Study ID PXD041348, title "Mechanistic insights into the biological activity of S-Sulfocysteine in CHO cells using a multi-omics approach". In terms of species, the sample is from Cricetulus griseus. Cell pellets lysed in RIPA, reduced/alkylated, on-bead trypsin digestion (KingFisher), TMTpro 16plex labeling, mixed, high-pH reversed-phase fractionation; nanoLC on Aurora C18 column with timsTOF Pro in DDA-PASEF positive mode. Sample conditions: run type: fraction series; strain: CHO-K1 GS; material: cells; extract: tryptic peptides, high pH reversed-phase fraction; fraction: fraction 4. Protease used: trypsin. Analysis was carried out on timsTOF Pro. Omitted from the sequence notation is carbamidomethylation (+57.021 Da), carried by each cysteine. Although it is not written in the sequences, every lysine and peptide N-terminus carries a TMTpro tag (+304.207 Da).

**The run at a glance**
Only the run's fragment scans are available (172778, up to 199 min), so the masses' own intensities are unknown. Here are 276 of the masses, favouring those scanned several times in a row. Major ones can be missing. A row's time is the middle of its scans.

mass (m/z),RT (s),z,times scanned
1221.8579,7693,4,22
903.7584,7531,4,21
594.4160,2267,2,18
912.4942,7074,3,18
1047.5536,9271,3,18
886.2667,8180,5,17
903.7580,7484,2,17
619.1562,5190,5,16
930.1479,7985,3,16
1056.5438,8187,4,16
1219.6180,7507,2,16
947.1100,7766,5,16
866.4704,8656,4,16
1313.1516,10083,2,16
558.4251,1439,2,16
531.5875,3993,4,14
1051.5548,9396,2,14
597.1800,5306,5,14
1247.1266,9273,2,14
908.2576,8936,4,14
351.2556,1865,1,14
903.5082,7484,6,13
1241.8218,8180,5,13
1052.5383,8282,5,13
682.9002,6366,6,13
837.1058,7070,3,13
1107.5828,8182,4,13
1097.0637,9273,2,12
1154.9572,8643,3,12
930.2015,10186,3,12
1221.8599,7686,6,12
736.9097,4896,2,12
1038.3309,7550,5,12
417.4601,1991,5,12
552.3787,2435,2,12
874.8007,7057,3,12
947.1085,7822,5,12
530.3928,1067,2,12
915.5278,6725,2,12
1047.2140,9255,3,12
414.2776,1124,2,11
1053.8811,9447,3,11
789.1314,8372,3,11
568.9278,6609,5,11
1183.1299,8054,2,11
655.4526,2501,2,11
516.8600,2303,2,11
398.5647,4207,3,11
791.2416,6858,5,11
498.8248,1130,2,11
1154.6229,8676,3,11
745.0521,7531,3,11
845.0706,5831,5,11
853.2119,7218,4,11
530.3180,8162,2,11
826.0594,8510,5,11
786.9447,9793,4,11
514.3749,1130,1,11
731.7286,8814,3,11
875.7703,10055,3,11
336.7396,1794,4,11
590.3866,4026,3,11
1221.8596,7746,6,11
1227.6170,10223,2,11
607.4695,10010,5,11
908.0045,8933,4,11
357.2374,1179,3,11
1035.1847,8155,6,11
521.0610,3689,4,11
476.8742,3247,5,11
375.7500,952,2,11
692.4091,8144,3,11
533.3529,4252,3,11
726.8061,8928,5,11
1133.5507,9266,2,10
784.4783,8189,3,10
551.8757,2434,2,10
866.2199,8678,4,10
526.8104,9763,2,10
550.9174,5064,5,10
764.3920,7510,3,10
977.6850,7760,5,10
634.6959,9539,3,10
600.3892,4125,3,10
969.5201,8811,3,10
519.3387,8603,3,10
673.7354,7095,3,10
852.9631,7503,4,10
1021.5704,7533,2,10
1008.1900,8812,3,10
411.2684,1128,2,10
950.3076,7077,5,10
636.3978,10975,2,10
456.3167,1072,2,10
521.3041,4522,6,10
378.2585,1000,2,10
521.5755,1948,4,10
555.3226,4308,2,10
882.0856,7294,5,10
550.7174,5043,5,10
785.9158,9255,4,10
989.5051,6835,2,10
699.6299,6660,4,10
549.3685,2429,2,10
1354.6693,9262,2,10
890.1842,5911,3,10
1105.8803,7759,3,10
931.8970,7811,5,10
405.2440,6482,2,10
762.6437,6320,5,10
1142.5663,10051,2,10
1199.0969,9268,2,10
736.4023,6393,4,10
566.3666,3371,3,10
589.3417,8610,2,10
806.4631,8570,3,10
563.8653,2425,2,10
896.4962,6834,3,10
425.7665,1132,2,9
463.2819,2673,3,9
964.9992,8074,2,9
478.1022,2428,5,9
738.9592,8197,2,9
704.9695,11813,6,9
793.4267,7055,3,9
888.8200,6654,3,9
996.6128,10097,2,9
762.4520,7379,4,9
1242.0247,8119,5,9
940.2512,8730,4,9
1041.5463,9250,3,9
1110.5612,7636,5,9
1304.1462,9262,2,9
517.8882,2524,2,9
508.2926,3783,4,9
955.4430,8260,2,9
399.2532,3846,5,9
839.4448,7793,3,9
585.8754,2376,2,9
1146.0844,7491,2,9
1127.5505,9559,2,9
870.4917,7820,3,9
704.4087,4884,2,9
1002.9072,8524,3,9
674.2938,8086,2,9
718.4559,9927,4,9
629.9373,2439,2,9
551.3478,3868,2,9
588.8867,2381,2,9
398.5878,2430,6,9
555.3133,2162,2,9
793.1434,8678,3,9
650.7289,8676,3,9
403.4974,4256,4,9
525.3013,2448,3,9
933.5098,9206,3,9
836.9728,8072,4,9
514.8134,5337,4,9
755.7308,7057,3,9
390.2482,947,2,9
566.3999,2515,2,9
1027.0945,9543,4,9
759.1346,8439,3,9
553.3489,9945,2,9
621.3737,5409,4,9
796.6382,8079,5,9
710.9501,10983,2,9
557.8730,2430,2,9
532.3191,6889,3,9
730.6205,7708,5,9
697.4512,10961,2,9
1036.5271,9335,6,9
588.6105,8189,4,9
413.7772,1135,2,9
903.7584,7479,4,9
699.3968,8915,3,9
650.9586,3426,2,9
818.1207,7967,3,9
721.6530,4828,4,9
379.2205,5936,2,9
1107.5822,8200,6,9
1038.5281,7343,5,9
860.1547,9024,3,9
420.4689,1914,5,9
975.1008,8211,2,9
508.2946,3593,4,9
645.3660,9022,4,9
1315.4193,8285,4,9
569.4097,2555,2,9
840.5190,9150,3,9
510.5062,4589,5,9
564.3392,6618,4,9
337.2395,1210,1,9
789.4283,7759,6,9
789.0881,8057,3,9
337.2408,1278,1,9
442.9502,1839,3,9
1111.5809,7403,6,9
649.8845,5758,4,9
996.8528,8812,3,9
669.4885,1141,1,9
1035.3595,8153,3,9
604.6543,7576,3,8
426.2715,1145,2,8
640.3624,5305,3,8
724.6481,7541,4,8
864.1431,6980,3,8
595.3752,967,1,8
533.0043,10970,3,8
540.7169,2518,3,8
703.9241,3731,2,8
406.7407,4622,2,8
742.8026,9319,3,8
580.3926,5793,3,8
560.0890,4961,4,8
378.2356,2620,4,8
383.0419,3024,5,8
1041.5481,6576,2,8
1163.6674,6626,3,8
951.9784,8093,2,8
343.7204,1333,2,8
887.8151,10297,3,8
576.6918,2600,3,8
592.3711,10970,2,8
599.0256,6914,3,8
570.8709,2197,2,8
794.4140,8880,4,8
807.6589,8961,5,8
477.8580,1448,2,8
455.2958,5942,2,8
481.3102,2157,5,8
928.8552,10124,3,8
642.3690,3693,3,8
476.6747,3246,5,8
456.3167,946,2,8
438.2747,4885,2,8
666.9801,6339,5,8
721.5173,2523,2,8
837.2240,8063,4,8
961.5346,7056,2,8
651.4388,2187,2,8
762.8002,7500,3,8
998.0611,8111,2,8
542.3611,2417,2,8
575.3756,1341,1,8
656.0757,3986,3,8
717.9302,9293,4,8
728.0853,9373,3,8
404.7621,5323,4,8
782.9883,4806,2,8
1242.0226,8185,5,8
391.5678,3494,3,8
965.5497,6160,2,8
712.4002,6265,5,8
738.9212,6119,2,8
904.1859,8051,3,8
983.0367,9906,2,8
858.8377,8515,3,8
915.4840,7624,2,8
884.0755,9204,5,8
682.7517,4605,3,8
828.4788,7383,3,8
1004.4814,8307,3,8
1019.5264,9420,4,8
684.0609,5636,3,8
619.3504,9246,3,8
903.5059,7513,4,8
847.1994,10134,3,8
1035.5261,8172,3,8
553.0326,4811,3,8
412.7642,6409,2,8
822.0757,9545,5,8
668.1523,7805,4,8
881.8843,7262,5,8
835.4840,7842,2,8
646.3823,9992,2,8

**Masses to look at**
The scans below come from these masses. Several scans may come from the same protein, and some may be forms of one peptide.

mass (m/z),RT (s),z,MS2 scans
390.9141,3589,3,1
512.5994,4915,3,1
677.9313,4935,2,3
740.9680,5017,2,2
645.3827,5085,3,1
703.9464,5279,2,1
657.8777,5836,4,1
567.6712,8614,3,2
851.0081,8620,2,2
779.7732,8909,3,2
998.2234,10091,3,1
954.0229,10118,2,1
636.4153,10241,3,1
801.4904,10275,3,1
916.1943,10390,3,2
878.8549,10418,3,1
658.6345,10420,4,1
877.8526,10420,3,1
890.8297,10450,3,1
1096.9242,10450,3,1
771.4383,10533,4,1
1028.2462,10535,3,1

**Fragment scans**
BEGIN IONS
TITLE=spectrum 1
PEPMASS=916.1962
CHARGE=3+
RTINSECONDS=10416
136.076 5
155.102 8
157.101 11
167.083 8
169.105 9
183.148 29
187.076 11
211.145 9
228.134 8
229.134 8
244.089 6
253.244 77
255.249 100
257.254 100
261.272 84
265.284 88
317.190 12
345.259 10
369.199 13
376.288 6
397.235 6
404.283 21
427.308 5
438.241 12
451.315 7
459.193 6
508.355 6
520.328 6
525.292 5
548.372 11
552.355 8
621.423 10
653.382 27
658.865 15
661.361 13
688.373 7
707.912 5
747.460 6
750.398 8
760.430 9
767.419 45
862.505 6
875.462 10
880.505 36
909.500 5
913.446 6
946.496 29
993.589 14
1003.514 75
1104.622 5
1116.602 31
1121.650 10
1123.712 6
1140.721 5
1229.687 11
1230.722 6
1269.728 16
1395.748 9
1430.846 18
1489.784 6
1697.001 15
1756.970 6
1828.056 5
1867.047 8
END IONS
Candidates, best first:
* VPCVDAGLISPLVQLLNSKD: 0.99
Source protein: Rap1 GTPase-GDP dissociation stimulator 1 (Rap1gds1, A0A8C2MCG1)
Assigned peaks:
- y3+, 653.382
- y4+, 767.419
- y5+, 880.505
- y6+, 993.589
- y7+, 1121.650
- y10+, 1430.846
- b1+, 404.283
- b3+, 661.361
- b4+, 760.430
- b5+, 875.462
- b6+, 946.496
- b7+, 1003.514
- b8+, 1116.602
- b9+, 1229.687
- b15+, 1867.047
- y4-NH3+, 750.398
- y5-H2O+, 862.505
- y7-NH3+, 1104.622
- b11-H2O+, 1395.748
- a1+, 376.288

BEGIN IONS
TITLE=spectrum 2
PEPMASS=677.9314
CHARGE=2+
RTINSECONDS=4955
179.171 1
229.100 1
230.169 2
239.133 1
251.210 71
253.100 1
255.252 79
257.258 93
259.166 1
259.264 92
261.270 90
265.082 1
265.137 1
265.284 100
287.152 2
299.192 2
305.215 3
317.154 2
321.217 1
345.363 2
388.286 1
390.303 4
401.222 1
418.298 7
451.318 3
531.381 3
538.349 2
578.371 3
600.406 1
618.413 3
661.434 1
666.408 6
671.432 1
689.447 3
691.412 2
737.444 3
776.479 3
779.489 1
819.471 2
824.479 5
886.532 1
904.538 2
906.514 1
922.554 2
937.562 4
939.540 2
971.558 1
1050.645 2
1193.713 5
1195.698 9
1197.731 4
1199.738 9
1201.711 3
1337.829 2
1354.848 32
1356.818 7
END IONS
Candidates, best first:
* LLSASQK: 0.90
Source protein: Cytochrome c oxidase subunit 4 (LOC100770670, G3GRW1)
Assigned peaks:
- y1+, 451.318
- y3+, 666.408
- y4+, 737.444
- y5+, 824.479
- y6+, 937.562
- b1+, 418.298
- b2+, 531.381
- b3+, 618.413
- b4+, 689.447
- b5+, 776.479
- b6+, 904.538
- b3-H2O+, 600.406
- b4-H2O+, 671.432
- b6-H2O+, 886.532
- a1+, 390.303
- prec+, 1354.848
- intact tag, 305.215

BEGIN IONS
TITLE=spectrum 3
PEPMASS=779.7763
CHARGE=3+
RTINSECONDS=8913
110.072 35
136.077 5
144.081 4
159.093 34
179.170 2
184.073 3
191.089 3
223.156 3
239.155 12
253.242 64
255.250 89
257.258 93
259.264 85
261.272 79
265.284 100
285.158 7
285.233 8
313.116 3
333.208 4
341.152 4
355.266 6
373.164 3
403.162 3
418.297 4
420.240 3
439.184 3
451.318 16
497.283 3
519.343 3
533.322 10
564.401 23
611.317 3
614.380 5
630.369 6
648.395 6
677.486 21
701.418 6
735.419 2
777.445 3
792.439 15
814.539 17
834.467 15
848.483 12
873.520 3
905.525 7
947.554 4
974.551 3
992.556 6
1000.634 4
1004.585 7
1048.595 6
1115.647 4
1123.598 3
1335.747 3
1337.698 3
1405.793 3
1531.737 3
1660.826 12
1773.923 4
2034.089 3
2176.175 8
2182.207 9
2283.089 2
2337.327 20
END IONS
Candidates, best first:
* LTESGLSMVDWHLIK: 0.99
Source protein: Cytochrome c oxidase assembly protein 15 (LOC100751499, G3IBW2)
Assigned peaks:
- y1+, 451.318
- y2+, 564.401
- y3+, 677.486
- y4+, 814.539
- y5+, 1000.634
- y6+, 1115.647
- b1+, 418.297
- b2+, 519.343
- b3+, 648.395
- b4+, 735.419
- b5+, 792.439
- b6+, 905.525
- b7+, 992.556
- b8+, 1123.598
- b10+, 1337.698
- b12+, 1660.826
- b13+, 1773.923
- b3-H2O+, 630.369
- b7-H2O+, 974.551
- immonium H, 110.072
- immonium W, 159.093

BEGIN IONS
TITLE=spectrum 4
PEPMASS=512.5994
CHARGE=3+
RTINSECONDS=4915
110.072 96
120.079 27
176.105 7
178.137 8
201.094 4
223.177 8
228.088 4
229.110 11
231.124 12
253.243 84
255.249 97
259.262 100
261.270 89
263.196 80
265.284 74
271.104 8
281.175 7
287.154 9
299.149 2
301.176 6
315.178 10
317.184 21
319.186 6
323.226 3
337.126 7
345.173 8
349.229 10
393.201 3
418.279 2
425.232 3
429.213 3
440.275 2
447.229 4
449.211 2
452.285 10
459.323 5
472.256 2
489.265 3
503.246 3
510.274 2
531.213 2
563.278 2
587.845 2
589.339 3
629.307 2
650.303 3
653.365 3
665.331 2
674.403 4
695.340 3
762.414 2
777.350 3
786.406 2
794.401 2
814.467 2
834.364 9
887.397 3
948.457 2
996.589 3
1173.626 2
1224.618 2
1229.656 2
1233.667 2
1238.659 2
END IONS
Candidates, best first:
* FHLGQCQWR: 0.95
Source protein: Histone acetyltransferase (Kat8, A0A061ICE1)
Assigned peaks:
- y3+, 489.265
- y5+, 777.350
- y6+, 834.364
- b1+, 452.285
- b2+, 589.339
- immonium H, 110.072
- immonium F, 120.079

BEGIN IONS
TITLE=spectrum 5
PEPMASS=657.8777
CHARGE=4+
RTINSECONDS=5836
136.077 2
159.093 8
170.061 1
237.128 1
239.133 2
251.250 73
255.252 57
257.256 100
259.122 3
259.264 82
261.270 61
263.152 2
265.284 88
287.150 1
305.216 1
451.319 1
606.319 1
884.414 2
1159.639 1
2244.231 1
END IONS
Candidates, best first:
* WDYDKNEWKK: 0.90
Source protein: Cytochrome c oxidase subunit 4 (LOC100770670, G3GRW1)
Assigned peaks:
- y1+, 451.319
- b2+, 606.319
- b4+, 884.414
- immonium Y, 136.077
- immonium W, 159.093
- intact tag, 305.216

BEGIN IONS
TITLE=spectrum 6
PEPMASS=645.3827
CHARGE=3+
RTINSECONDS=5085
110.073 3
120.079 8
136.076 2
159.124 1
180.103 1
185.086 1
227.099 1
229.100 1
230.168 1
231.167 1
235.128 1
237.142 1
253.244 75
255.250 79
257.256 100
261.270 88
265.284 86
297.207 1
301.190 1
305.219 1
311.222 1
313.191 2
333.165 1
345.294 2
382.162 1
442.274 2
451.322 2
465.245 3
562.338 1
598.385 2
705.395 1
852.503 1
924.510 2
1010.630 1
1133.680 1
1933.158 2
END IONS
Candidates, best first:
* CIKPNDFK: 0.90
Source protein: Unconventional myosin-Va (Myo5a, A0A8C2M936)
Assigned peaks:
- y1+, 451.322
- y2+, 598.385
- y5+, 924.510
- b1+, 465.245
- b3+, 1010.630
- immonium F, 120.079

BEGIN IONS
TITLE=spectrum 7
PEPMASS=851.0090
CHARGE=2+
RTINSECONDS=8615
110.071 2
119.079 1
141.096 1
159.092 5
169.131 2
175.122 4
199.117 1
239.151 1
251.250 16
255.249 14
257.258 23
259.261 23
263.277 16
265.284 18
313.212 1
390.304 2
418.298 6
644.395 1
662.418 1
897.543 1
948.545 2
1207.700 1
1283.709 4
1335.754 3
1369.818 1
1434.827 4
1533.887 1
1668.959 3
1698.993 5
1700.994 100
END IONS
Candidates, best first:
* LPETQQLLWLR: 0.90
Source protein: Cytochrome c oxidase assembly protein 15 (LOC100751499, G3IBW2)
Assigned peaks:
- y1+, 175.122
- y10+, 1283.709
- b1+, 418.298
- b3+, 644.395
- a1+, 390.304
- prec+, 1700.994
- immonium W, 159.092

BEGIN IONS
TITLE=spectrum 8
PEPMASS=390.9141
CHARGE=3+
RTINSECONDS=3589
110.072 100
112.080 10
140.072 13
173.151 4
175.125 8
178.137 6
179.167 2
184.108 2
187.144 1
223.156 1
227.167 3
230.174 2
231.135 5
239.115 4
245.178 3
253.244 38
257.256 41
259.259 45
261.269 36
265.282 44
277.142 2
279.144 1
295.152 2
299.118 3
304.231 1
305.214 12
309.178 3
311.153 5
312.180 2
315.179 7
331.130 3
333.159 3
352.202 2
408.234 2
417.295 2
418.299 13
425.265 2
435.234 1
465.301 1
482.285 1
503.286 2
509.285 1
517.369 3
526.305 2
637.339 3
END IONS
Candidates, best first:
* LVQTLHR: 0.70
Source protein: Rap1 GTPase-GDP dissociation stimulator 1 (Rap1gds1, A0A8C2MCG1), if the peptide is right
Assigned peaks:
- y2+, 312.180
- y3+, 425.265
- y4+, 526.305
- b1+, 418.299
- b2+, 517.369
- y2-NH3+, 295.152
- y3-NH3+, 408.234
- y4-NH3+, 509.285
- y5-NH3+, 637.339
- internal-TLH, 352.202
- immonium H, 110.072
- intact tag, 305.214

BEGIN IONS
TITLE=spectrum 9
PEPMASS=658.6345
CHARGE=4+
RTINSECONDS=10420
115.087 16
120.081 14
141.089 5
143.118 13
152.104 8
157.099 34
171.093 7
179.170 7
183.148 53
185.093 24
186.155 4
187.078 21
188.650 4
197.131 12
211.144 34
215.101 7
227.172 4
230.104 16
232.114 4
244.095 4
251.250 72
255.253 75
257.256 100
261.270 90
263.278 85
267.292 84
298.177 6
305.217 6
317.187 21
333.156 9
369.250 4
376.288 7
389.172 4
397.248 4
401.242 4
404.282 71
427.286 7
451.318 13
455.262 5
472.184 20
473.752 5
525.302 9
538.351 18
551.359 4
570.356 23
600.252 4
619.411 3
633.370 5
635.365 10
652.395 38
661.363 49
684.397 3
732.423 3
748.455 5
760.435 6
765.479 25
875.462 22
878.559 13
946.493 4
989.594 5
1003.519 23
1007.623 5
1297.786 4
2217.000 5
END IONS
Relative to scan 1, this peptide measures about 115.06 Da lighter. Recurring here: that scan's b1+, b3+, b4+, b5+, b6+ and b7+.
Candidates, best first:
* VPCVDAGLISPLVQLLNSK: 0.90
Source protein: Rap1 GTPase-GDP dissociation stimulator 1 (Rap1gds1, A0A8C2MCG1)
Assigned peaks:
- y1+, 451.318
- y2+, 538.351
- y3+, 652.395
- y4+, 765.479
- y5+, 878.559
- b1+, 404.282
- b3+, 661.363
- b4+, 760.435
- b5+, 875.462
- b6+, 946.493
- b7+, 1003.519
- y3-NH3+, 635.365
- y4-NH3+, 748.455
- y6-NH3+, 989.594
- a1+, 376.288
- a3+, 633.370
- internal-ISP, 298.177
- internal-PCVD, 472.184

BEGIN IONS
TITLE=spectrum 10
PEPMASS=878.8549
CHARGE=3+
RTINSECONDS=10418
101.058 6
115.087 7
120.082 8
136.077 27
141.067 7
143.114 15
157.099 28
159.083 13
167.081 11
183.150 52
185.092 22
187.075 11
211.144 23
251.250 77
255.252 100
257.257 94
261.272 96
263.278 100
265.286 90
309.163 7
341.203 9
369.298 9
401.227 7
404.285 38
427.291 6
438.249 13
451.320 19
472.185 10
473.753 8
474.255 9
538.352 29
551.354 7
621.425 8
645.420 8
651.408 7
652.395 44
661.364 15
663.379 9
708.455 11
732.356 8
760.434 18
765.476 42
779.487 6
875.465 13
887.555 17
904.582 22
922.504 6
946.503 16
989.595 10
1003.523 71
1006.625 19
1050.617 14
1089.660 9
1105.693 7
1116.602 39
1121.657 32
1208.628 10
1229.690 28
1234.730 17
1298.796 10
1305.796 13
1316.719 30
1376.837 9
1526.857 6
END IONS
Candidates, best first:
* VPCVDAGLISPLVQLLNSK isolated at M+3: 0.99
Source protein: Rap1 GTPase-GDP dissociation stimulator 1 (Rap1gds1, A0A8C2MCG1)
Assigned peaks:
- y1+, 451.320
- y2+, 538.352
- y3+, 652.395
- y4+, 765.476
- y6+, 1006.625
- y7+, 1105.693
- b1+, 404.285
- b3+, 661.364
- b4+, 760.434
- b5+, 875.465
- b6+, 946.503
- b7+, 1003.523
- b8+, 1116.602
- b9+, 1229.690
- b10+, 1316.719
- b12+, 1526.857
- y6-NH3+, 989.595
- y9-NH3+, 1298.796
- internal-PCVD, 472.185
- internal-PLVQL, 551.354

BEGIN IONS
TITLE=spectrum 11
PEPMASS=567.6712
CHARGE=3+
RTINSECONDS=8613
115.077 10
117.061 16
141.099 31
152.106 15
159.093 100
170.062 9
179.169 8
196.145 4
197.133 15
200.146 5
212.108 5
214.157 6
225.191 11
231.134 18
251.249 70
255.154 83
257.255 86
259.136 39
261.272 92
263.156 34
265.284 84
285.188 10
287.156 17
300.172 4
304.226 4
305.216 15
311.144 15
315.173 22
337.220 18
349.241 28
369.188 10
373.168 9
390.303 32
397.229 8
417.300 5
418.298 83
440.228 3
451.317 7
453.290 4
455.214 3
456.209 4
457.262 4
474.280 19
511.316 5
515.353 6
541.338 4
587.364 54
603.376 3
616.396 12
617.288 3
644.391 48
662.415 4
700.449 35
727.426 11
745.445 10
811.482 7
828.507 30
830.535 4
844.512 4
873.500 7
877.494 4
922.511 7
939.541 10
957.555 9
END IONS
Candidates, best first:
* LPETQQLLWLR: 0.99
Source protein: Cytochrome c oxidase assembly protein 15 (LOC100751499, G3IBW2)
Assigned peaks:
- y3+, 474.280
- y4+, 587.364
- y5+, 700.449
- y6+, 828.507
- b1+, 418.298
- b2+, 515.353
- b3+, 644.391
- b4+, 745.445
- b5+, 873.500
- y6-NH3+, 811.482
- y7-NH3+, 939.541
- b4-H2O+, 727.426
- a1+, 390.303
- a3+, 616.396
- internal-PETQ, 456.209
- immonium W, 159.093
- intact tag, 305.216

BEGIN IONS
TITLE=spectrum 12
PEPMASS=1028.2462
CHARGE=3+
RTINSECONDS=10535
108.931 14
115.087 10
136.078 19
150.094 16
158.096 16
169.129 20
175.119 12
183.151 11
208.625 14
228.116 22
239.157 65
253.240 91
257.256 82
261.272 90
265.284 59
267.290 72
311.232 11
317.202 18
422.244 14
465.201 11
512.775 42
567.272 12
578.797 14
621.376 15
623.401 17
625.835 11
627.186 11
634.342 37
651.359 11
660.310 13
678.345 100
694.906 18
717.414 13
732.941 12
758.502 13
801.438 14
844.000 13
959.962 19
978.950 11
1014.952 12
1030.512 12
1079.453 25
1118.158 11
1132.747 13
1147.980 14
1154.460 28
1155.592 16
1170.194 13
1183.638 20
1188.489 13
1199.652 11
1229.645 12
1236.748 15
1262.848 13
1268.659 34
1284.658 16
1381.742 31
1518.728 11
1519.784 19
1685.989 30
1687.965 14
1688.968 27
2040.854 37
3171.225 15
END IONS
Candidates, best first:
* IQGNGILQLFANLLTPQSSCTAK: 0.60
Source protein: Rap1 GTPase-GDP dissociation stimulator 1 (Rap1gds1, A0A8C2MCG1), if the peptide is right
Assigned peaks:
- y3+, 623.401
- y19++, 1183.638
- b4+, 717.414

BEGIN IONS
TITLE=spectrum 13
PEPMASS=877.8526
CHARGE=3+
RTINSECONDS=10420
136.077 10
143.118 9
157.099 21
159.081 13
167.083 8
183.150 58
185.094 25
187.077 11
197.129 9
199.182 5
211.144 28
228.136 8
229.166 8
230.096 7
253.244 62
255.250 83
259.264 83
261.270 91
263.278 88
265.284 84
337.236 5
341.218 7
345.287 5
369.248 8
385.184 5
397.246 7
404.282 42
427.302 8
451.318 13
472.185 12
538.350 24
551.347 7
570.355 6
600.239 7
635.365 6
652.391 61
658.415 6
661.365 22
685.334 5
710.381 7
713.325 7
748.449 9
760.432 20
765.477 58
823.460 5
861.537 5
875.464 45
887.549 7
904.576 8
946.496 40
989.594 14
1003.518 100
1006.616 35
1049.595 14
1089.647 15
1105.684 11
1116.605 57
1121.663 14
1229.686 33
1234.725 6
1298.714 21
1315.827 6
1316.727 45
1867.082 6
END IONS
The same neutral mass as scan 9, at another charge and at about the same time. The peaks in common include that scan's b4+, b5+, b6+, b7+, y1+, y2+, y3+ and y4+.
Candidates, best first:
* VPCVDAGLISPLVQLLNSK: 0.99
Source protein: Rap1 GTPase-GDP dissociation stimulator 1 (Rap1gds1, A0A8C2MCG1)
Assigned peaks:
- y1+, 451.318
- y2+, 538.350
- y3+, 652.391
- y4+, 765.477
- y6+, 1006.616
- y7+, 1105.684
- y9+, 1315.827
- y9++, 658.415
- b1+, 404.282
- b3+, 661.365
- b4+, 760.432
- b5+, 875.464
- b6+, 946.496
- b7+, 1003.518
- b8+, 1116.605
- b9+, 1229.686
- b10+, 1316.727
- b15+, 1867.082
- y3-NH3+, 635.365
- y4-NH3+, 748.449
- y5-NH3+, 861.537
- y6-NH3+, 989.594
- b10-H2O+, 1298.714
- internal-PL-CO, 183.150
- internal-PL, 211.144
- internal-VQ, 228.136
- internal-LVQ, 341.218
- internal-SPLV, 397.246
- internal-PCVD, 472.185
- internal-PCVDAG, 600.239

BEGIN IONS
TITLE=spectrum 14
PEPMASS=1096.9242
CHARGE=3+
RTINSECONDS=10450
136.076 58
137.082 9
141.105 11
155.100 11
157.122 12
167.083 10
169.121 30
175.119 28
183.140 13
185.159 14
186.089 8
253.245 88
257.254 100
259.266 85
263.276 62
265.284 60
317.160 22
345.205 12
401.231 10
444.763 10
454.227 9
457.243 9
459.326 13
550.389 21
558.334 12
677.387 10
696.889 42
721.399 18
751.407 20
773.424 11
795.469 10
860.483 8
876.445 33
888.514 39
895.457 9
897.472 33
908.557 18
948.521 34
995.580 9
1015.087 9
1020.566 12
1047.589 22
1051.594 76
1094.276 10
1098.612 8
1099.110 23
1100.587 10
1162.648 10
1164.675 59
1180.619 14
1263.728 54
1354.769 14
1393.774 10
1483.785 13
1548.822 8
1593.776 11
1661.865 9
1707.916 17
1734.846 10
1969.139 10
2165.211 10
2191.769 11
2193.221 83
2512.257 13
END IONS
Candidates, best first:
* DLSQMTSITQNDIISTLQSLNMVK: 0.60
Source protein: Histone acetyltransferase (Kat8, A0A061ICE1), if the peptide is right
Assigned peaks:
- y2+, 550.389
- y4+, 795.469
- y5+, 908.557
- y6+, 995.580
- b8+, 1180.619
- b13-NH3+, 1734.846

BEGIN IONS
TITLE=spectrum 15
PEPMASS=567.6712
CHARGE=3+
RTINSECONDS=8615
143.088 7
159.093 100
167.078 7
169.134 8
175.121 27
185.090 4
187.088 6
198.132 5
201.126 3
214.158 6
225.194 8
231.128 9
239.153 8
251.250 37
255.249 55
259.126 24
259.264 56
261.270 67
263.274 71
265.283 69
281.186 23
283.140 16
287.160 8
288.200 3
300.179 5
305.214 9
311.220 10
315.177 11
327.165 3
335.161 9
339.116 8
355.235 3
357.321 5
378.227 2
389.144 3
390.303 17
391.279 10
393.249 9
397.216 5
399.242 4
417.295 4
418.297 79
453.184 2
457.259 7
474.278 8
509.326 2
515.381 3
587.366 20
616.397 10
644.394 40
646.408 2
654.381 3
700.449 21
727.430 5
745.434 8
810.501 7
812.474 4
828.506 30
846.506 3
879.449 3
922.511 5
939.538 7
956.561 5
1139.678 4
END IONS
Same precursor as scan 11 and at about the same time. Recurring here: scan 11's b1+, b3+, b4+, y3+, y4+, y5+ and y6+.
Candidates, best first:
* LPETQQLLWLR: 0.99
Source protein: Cytochrome c oxidase assembly protein 15 (LOC100751499, G3IBW2)
Assigned peaks:
- y1+, 175.121
- y2+, 288.200
- y3+, 474.278
- y4+, 587.366
- y5+, 700.449
- y6+, 828.506
- y7+, 956.561
- b1+, 418.297
- b3+, 644.394
- b4+, 745.434
- y3-NH3+, 457.259
- y7-NH3+, 939.538
- b4-H2O+, 727.430
- a1+, 390.303
- a3+, 616.397
- internal-QLL, 355.235
- immonium W, 159.093
- intact tag, 305.214

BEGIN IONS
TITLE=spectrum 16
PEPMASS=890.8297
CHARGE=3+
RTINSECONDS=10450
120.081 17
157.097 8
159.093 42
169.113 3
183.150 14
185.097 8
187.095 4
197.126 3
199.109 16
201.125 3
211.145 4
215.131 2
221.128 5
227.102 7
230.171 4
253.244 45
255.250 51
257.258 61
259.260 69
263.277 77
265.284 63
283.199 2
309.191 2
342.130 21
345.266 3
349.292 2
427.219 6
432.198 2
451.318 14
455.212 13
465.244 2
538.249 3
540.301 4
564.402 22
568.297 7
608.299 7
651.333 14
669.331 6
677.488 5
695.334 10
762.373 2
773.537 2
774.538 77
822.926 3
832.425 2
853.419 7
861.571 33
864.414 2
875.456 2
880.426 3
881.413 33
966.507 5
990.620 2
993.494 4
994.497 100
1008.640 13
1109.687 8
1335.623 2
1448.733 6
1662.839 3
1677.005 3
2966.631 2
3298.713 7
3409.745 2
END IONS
Candidates, best first:
* MGDSWIPEDLLTFSPILK: 0.99
Source protein: Cytochrome c oxidase assembly protein 15 (LOC100751499, G3IBW2)
Assigned peaks:
- y1+, 451.318
- y2+, 564.402
- y3+, 677.488
- y4+, 774.538
- y5+, 861.571
- y6+, 1008.640
- y7+, 1109.687
- b3+, 608.299
- b4+, 695.334
- b5+, 881.413
- b6+, 994.497
- b9+, 1335.623
- b12+, 1662.839
- y6-H2O+, 990.620
- a5+, 853.419
- a6+, 966.507
- internal-IP-CO, 183.150
- internal-PE-CO, 199.109
- internal-IP, 211.145
- internal-PE, 227.102
- internal-PED, 342.130
- internal-IPED, 455.212
- internal-PEDLL, 568.297
- immonium F, 120.081
- immonium W, 159.093

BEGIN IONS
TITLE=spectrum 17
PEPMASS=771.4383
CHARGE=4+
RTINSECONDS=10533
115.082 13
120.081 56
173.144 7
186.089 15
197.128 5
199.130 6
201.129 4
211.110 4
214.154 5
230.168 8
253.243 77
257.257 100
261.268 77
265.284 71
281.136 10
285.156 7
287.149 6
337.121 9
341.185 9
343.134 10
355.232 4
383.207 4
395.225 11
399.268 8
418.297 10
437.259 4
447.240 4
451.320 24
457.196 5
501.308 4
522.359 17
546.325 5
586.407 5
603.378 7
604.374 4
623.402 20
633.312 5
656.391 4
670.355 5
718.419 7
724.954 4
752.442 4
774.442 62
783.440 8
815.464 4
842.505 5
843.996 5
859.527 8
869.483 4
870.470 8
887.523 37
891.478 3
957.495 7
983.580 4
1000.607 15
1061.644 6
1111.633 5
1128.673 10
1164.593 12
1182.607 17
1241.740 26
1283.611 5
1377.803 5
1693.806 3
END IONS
Candidates, best first:
* IQGNGILQLFANLLTPQSSCTAK: 0.99
Source protein: Rap1 GTPase-GDP dissociation stimulator 1 (Rap1gds1, A0A8C2MCG1)
Assigned peaks:
- y1+, 451.320
- y2+, 522.359
- y3+, 623.402
- y4+, 783.440
- y5+, 870.470
- y6+, 957.495
- y8+, 1182.607
- b1+, 418.297
- b3+, 603.378
- b5+, 774.442
- b6+, 887.523
- b7+, 1000.607
- b8+, 1128.673
- b9+, 1241.740
- y8-H2O+, 1164.593
- b7-NH3+, 983.580
- b8-NH3+, 1111.633
- a6+, 859.527
- internal-NGI, 285.156
- internal-ILQ, 355.232
- immonium F, 120.081

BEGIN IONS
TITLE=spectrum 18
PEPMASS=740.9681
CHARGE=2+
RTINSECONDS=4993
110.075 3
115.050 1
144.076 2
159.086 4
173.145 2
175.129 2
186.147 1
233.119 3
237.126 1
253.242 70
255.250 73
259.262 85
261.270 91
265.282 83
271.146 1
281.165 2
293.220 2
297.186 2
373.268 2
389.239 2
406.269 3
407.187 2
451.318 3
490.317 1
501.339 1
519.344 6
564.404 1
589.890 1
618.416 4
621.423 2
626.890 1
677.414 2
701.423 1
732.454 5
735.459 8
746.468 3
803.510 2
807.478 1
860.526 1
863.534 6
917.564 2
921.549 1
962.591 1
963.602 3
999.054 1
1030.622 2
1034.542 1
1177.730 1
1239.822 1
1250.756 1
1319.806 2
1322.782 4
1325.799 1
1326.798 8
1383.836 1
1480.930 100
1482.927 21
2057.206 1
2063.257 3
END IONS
Candidates, best first:
* TIVQGGGIK: 0.90
Source protein: Rap1 GTPase-GDP dissociation stimulator 1 (Rap1gds1, A0A8C2MCG1)
Assigned peaks:
- y1+, 451.318
- y2+, 564.404
- y3+, 621.423
- y5+, 735.459
- y6+, 863.534
- y7+, 962.591
- b1+, 406.269
- b2+, 519.344
- b3+, 618.416
- b4+, 746.468
- b5+, 803.510
- b6+, 860.526
- b8+, 1030.622
- b2-H2O+, 501.339
- prec-NH3++, 732.454
- prec+, 1480.930

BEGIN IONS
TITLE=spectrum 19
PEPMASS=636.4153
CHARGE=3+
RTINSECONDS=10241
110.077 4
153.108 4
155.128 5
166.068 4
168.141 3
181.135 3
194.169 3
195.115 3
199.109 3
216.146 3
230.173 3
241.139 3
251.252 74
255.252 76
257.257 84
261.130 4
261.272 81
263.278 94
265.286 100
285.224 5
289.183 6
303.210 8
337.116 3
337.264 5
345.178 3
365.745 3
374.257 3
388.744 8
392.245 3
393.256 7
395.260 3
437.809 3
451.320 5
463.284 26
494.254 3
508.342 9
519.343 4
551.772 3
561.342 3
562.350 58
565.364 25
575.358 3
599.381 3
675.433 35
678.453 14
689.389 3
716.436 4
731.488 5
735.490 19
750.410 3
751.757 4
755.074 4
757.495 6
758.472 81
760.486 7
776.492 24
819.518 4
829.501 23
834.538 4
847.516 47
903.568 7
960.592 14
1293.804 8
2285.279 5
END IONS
Candidates, best first:
* SAVLTALIVGLGGK: 0.90
Source protein: Structural maintenance of chromosomes protein 6 (A0A8C2N4V6)
Assigned peaks:
- y1+, 451.320
- y2+, 508.342
- y3+, 565.364
- y4+, 678.453
- y6+, 834.538
- b1+, 392.245
- b2+, 463.284
- b3+, 562.350
- b4+, 675.433
- b5+, 776.492
- b6+, 847.516
- b7+, 960.592
- b5-H2O+, 758.472
- b6-H2O+, 829.501

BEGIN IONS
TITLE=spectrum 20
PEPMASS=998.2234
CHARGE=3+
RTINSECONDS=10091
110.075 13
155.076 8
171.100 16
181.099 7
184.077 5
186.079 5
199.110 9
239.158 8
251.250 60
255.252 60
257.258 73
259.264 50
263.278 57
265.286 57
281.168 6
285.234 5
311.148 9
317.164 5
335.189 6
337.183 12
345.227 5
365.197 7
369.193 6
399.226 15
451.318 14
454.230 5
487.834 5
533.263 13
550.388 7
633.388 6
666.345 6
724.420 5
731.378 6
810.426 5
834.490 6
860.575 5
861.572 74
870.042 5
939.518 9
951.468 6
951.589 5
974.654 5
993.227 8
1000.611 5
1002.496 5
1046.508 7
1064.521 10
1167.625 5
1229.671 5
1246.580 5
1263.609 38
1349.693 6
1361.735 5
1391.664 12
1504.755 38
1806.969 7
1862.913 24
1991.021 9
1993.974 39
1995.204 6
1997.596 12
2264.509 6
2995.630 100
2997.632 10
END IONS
Candidates, best first:
* SNENDSLQAQLINMGVIPTLVK: 0.90
Source protein: Rap1 GTPase-GDP dissociation stimulator 1 (Rap1gds1, A0A8C2MCG1)
Assigned peaks:
- y1+, 451.318
- y2+, 550.388
- y5+, 861.572
- y6+, 974.654
- y6++, 487.834
- b7+, 1064.521
- b9+, 1263.609
- b10+, 1391.664
- b11+, 1504.755
- b14+, 1862.913
- b7-H2O+, 1046.508
- b9-NH3+, 1246.580

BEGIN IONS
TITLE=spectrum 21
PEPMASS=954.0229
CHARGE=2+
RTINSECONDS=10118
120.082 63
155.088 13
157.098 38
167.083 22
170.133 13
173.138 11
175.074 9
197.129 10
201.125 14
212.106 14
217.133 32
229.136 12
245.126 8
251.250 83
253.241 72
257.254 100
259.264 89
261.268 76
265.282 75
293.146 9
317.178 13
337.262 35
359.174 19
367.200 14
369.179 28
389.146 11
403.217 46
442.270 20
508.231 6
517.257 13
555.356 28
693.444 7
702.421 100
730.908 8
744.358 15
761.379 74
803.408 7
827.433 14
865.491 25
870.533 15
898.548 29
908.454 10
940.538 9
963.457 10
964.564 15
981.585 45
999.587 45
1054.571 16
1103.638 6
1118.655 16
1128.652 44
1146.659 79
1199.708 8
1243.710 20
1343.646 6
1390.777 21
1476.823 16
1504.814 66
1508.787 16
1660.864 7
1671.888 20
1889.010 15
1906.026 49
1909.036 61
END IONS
Candidates, best first:
* HIFPVTFPFNPSSL: 0.99
Source protein: Unconventional myosin-Va (Myo5a, A0A8C2M936)
Assigned peaks:
- y4+, 403.217
- y5+, 517.257
- y7+, 761.379
- y8+, 908.454
- b1+, 442.270
- b2+, 555.356
- b3+, 702.421
- b5+, 898.548
- b6+, 999.587
- b7+, 1146.659
- b8+, 1243.710
- b9+, 1390.777
- b10+, 1504.814
- y2-H2O+, 201.125
- y7-NH3+, 744.358
- b6-H2O+, 981.585
- b7-H2O+, 1128.652
- b12-NH3+, 1671.888
- a7+, 1118.655
- a10+, 1476.823
- immonium F, 120.082

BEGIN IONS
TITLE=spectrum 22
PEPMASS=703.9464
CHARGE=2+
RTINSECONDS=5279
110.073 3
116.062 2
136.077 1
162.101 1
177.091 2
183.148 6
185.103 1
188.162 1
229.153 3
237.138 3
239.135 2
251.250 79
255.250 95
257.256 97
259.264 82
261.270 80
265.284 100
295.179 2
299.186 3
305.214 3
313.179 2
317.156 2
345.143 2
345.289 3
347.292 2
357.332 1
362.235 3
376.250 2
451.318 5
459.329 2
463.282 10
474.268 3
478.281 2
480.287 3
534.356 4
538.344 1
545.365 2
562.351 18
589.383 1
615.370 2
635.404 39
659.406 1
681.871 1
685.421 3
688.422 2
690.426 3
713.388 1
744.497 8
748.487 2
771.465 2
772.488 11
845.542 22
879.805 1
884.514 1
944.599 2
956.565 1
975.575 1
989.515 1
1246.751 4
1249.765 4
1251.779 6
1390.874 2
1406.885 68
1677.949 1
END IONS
Candidates, best first:
* GTVPLPSK: 0.90
Source protein: Cytochrome c oxidase assembly protein 15 (LOC100751499, G3IBW2)
Assigned peaks:
- y1+, 451.318
- y2+, 538.344
- y3+, 635.404
- y4+, 748.487
- y5+, 845.542
- y6+, 944.599
- b1+, 362.235
- b2+, 463.282
- b3+, 562.351
- b4+, 659.406
- b5+, 772.488
- b7+, 956.565
- a3+, 534.356
- a5+, 744.497
- prec+, 1406.885
- intact tag, 305.214

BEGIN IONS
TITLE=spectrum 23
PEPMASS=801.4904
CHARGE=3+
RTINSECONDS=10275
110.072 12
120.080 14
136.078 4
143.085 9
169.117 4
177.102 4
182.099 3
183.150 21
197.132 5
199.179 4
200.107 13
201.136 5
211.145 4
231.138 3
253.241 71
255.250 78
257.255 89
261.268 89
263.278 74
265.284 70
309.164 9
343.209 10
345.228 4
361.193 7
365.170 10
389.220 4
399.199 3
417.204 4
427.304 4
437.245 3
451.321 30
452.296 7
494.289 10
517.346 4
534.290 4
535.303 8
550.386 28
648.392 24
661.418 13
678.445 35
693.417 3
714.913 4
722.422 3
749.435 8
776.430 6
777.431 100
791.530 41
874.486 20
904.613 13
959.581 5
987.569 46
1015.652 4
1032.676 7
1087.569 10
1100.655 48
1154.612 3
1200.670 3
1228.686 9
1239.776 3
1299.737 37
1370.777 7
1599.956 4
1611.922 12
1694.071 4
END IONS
Candidates, best first:
* ETLEPLIQAAQLLQVK: 0.99
Source protein: Unconventional myosin-Va (Myo5a, A0A8C2M936)
Assigned peaks:
- y1+, 451.321
- y2+, 550.386
- y3+, 678.445
- y4+, 791.530
- y5+, 904.613
- y6+, 1032.676
- b2+, 535.303
- b3+, 648.392
- b4+, 777.431
- b5+, 874.486
- b6+, 987.569
- b7+, 1100.655
- b9+, 1299.737
- b10+, 1370.777
- b12+, 1611.922
- y3-NH3+, 661.418
- y6-NH3+, 1015.652
- a4+, 749.435
- internal-QAAQ, 399.199

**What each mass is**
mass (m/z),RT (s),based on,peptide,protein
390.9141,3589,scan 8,LVQTLHR (uncertain),"Rap1gds1, if the peptide is right"
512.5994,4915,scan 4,FHLGQCQWR,Kat8
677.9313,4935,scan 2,LLSASQK,Cytochrome c oxidase subunit 4 (G3GRW1)
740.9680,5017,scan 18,TIVQGGGIK,Rap1gds1
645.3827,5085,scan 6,CIKPNDFK,Myo5a
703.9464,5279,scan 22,GTVPLPSK,Cytochrome c oxidase assembly protein 15 (G3IBW2)
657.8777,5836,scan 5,WDYDKNEWKK,Cytochrome c oxidase subunit 4 (G3GRW1)
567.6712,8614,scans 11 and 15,LPETQQLLWLR,Cytochrome c oxidase assembly protein 15 (G3IBW2)
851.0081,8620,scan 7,LPETQQLLWLR,Cytochrome c oxidase assembly protein 15 (G3IBW2)
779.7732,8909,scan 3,LTESGLSMVDWHLIK,Cytochrome c oxidase assembly protein 15 (G3IBW2)
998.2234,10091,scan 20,SNENDSLQAQLINMGVIPTLVK,Rap1gds1
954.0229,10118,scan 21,HIFPVTFPFNPSSL,Myo5a
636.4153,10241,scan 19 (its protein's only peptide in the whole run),SAVLTALIVGLGGK,Structural maintenance of chromosomes protein 6 (A0A8C2N4V6) (rests on one peptide)
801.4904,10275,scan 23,ETLEPLIQAAQLLQVK,Myo5a
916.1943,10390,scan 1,VPCVDAGLISPLVQLLNSKD,Rap1gds1
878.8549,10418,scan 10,VPCVDAGLISPLVQLLNSK isolated at M+3,Rap1gds1
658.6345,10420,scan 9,VPCVDAGLISPLVQLLNSK,Rap1gds1
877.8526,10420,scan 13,VPCVDAGLISPLVQLLNSK,Rap1gds1
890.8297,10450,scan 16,MGDSWIPEDLLTFSPILK,Cytochrome c oxidase assembly protein 15 (G3IBW2)
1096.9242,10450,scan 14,DLSQMTSITQNDIISTLQSLNMVK (uncertain),"Kat8, if the peptide is right"
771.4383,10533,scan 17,IQGNGILQLFANLLTPQSSCTAK,Rap1gds1
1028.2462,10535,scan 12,IQGNGILQLFANLLTPQSSCTAK (uncertain),"Rap1gds1, if the peptide is right"

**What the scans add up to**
- Scans 1, 9, 10, 13, 17, 18 and 20: 5 peptides of Rap1 GTPase-GDP dissociation stimulator 1 (Rap1gds1, A0A8C2MCG1). These scans cover residues 46-68, 84-103, 167-188 and 486-494 of its 608 residues. Scans 8 and 12 may belong here too.
- Scans 2 and 5: 2 peptides of Cytochrome c oxidase subunit 4 (LOC100770670, G3GRW1). These scans cover residues 54-60 and 160-169 of its 169 residues.
- Scans 3, 7, 11, 15, 16 and 22: 4 peptides of Cytochrome c oxidase assembly protein 15 (LOC100751499, G3IBW2). These scans cover residues 59-66, 95-109, 254-264 and 299-316 of its 413 residues.
- Scans 6, 21 and 23: 3 peptides of Unconventional myosin-Va (Myo5a, A0A8C2M936). These scans cover residues 660-667, 1764-1779 and 1845-1858 of its 1877 residues.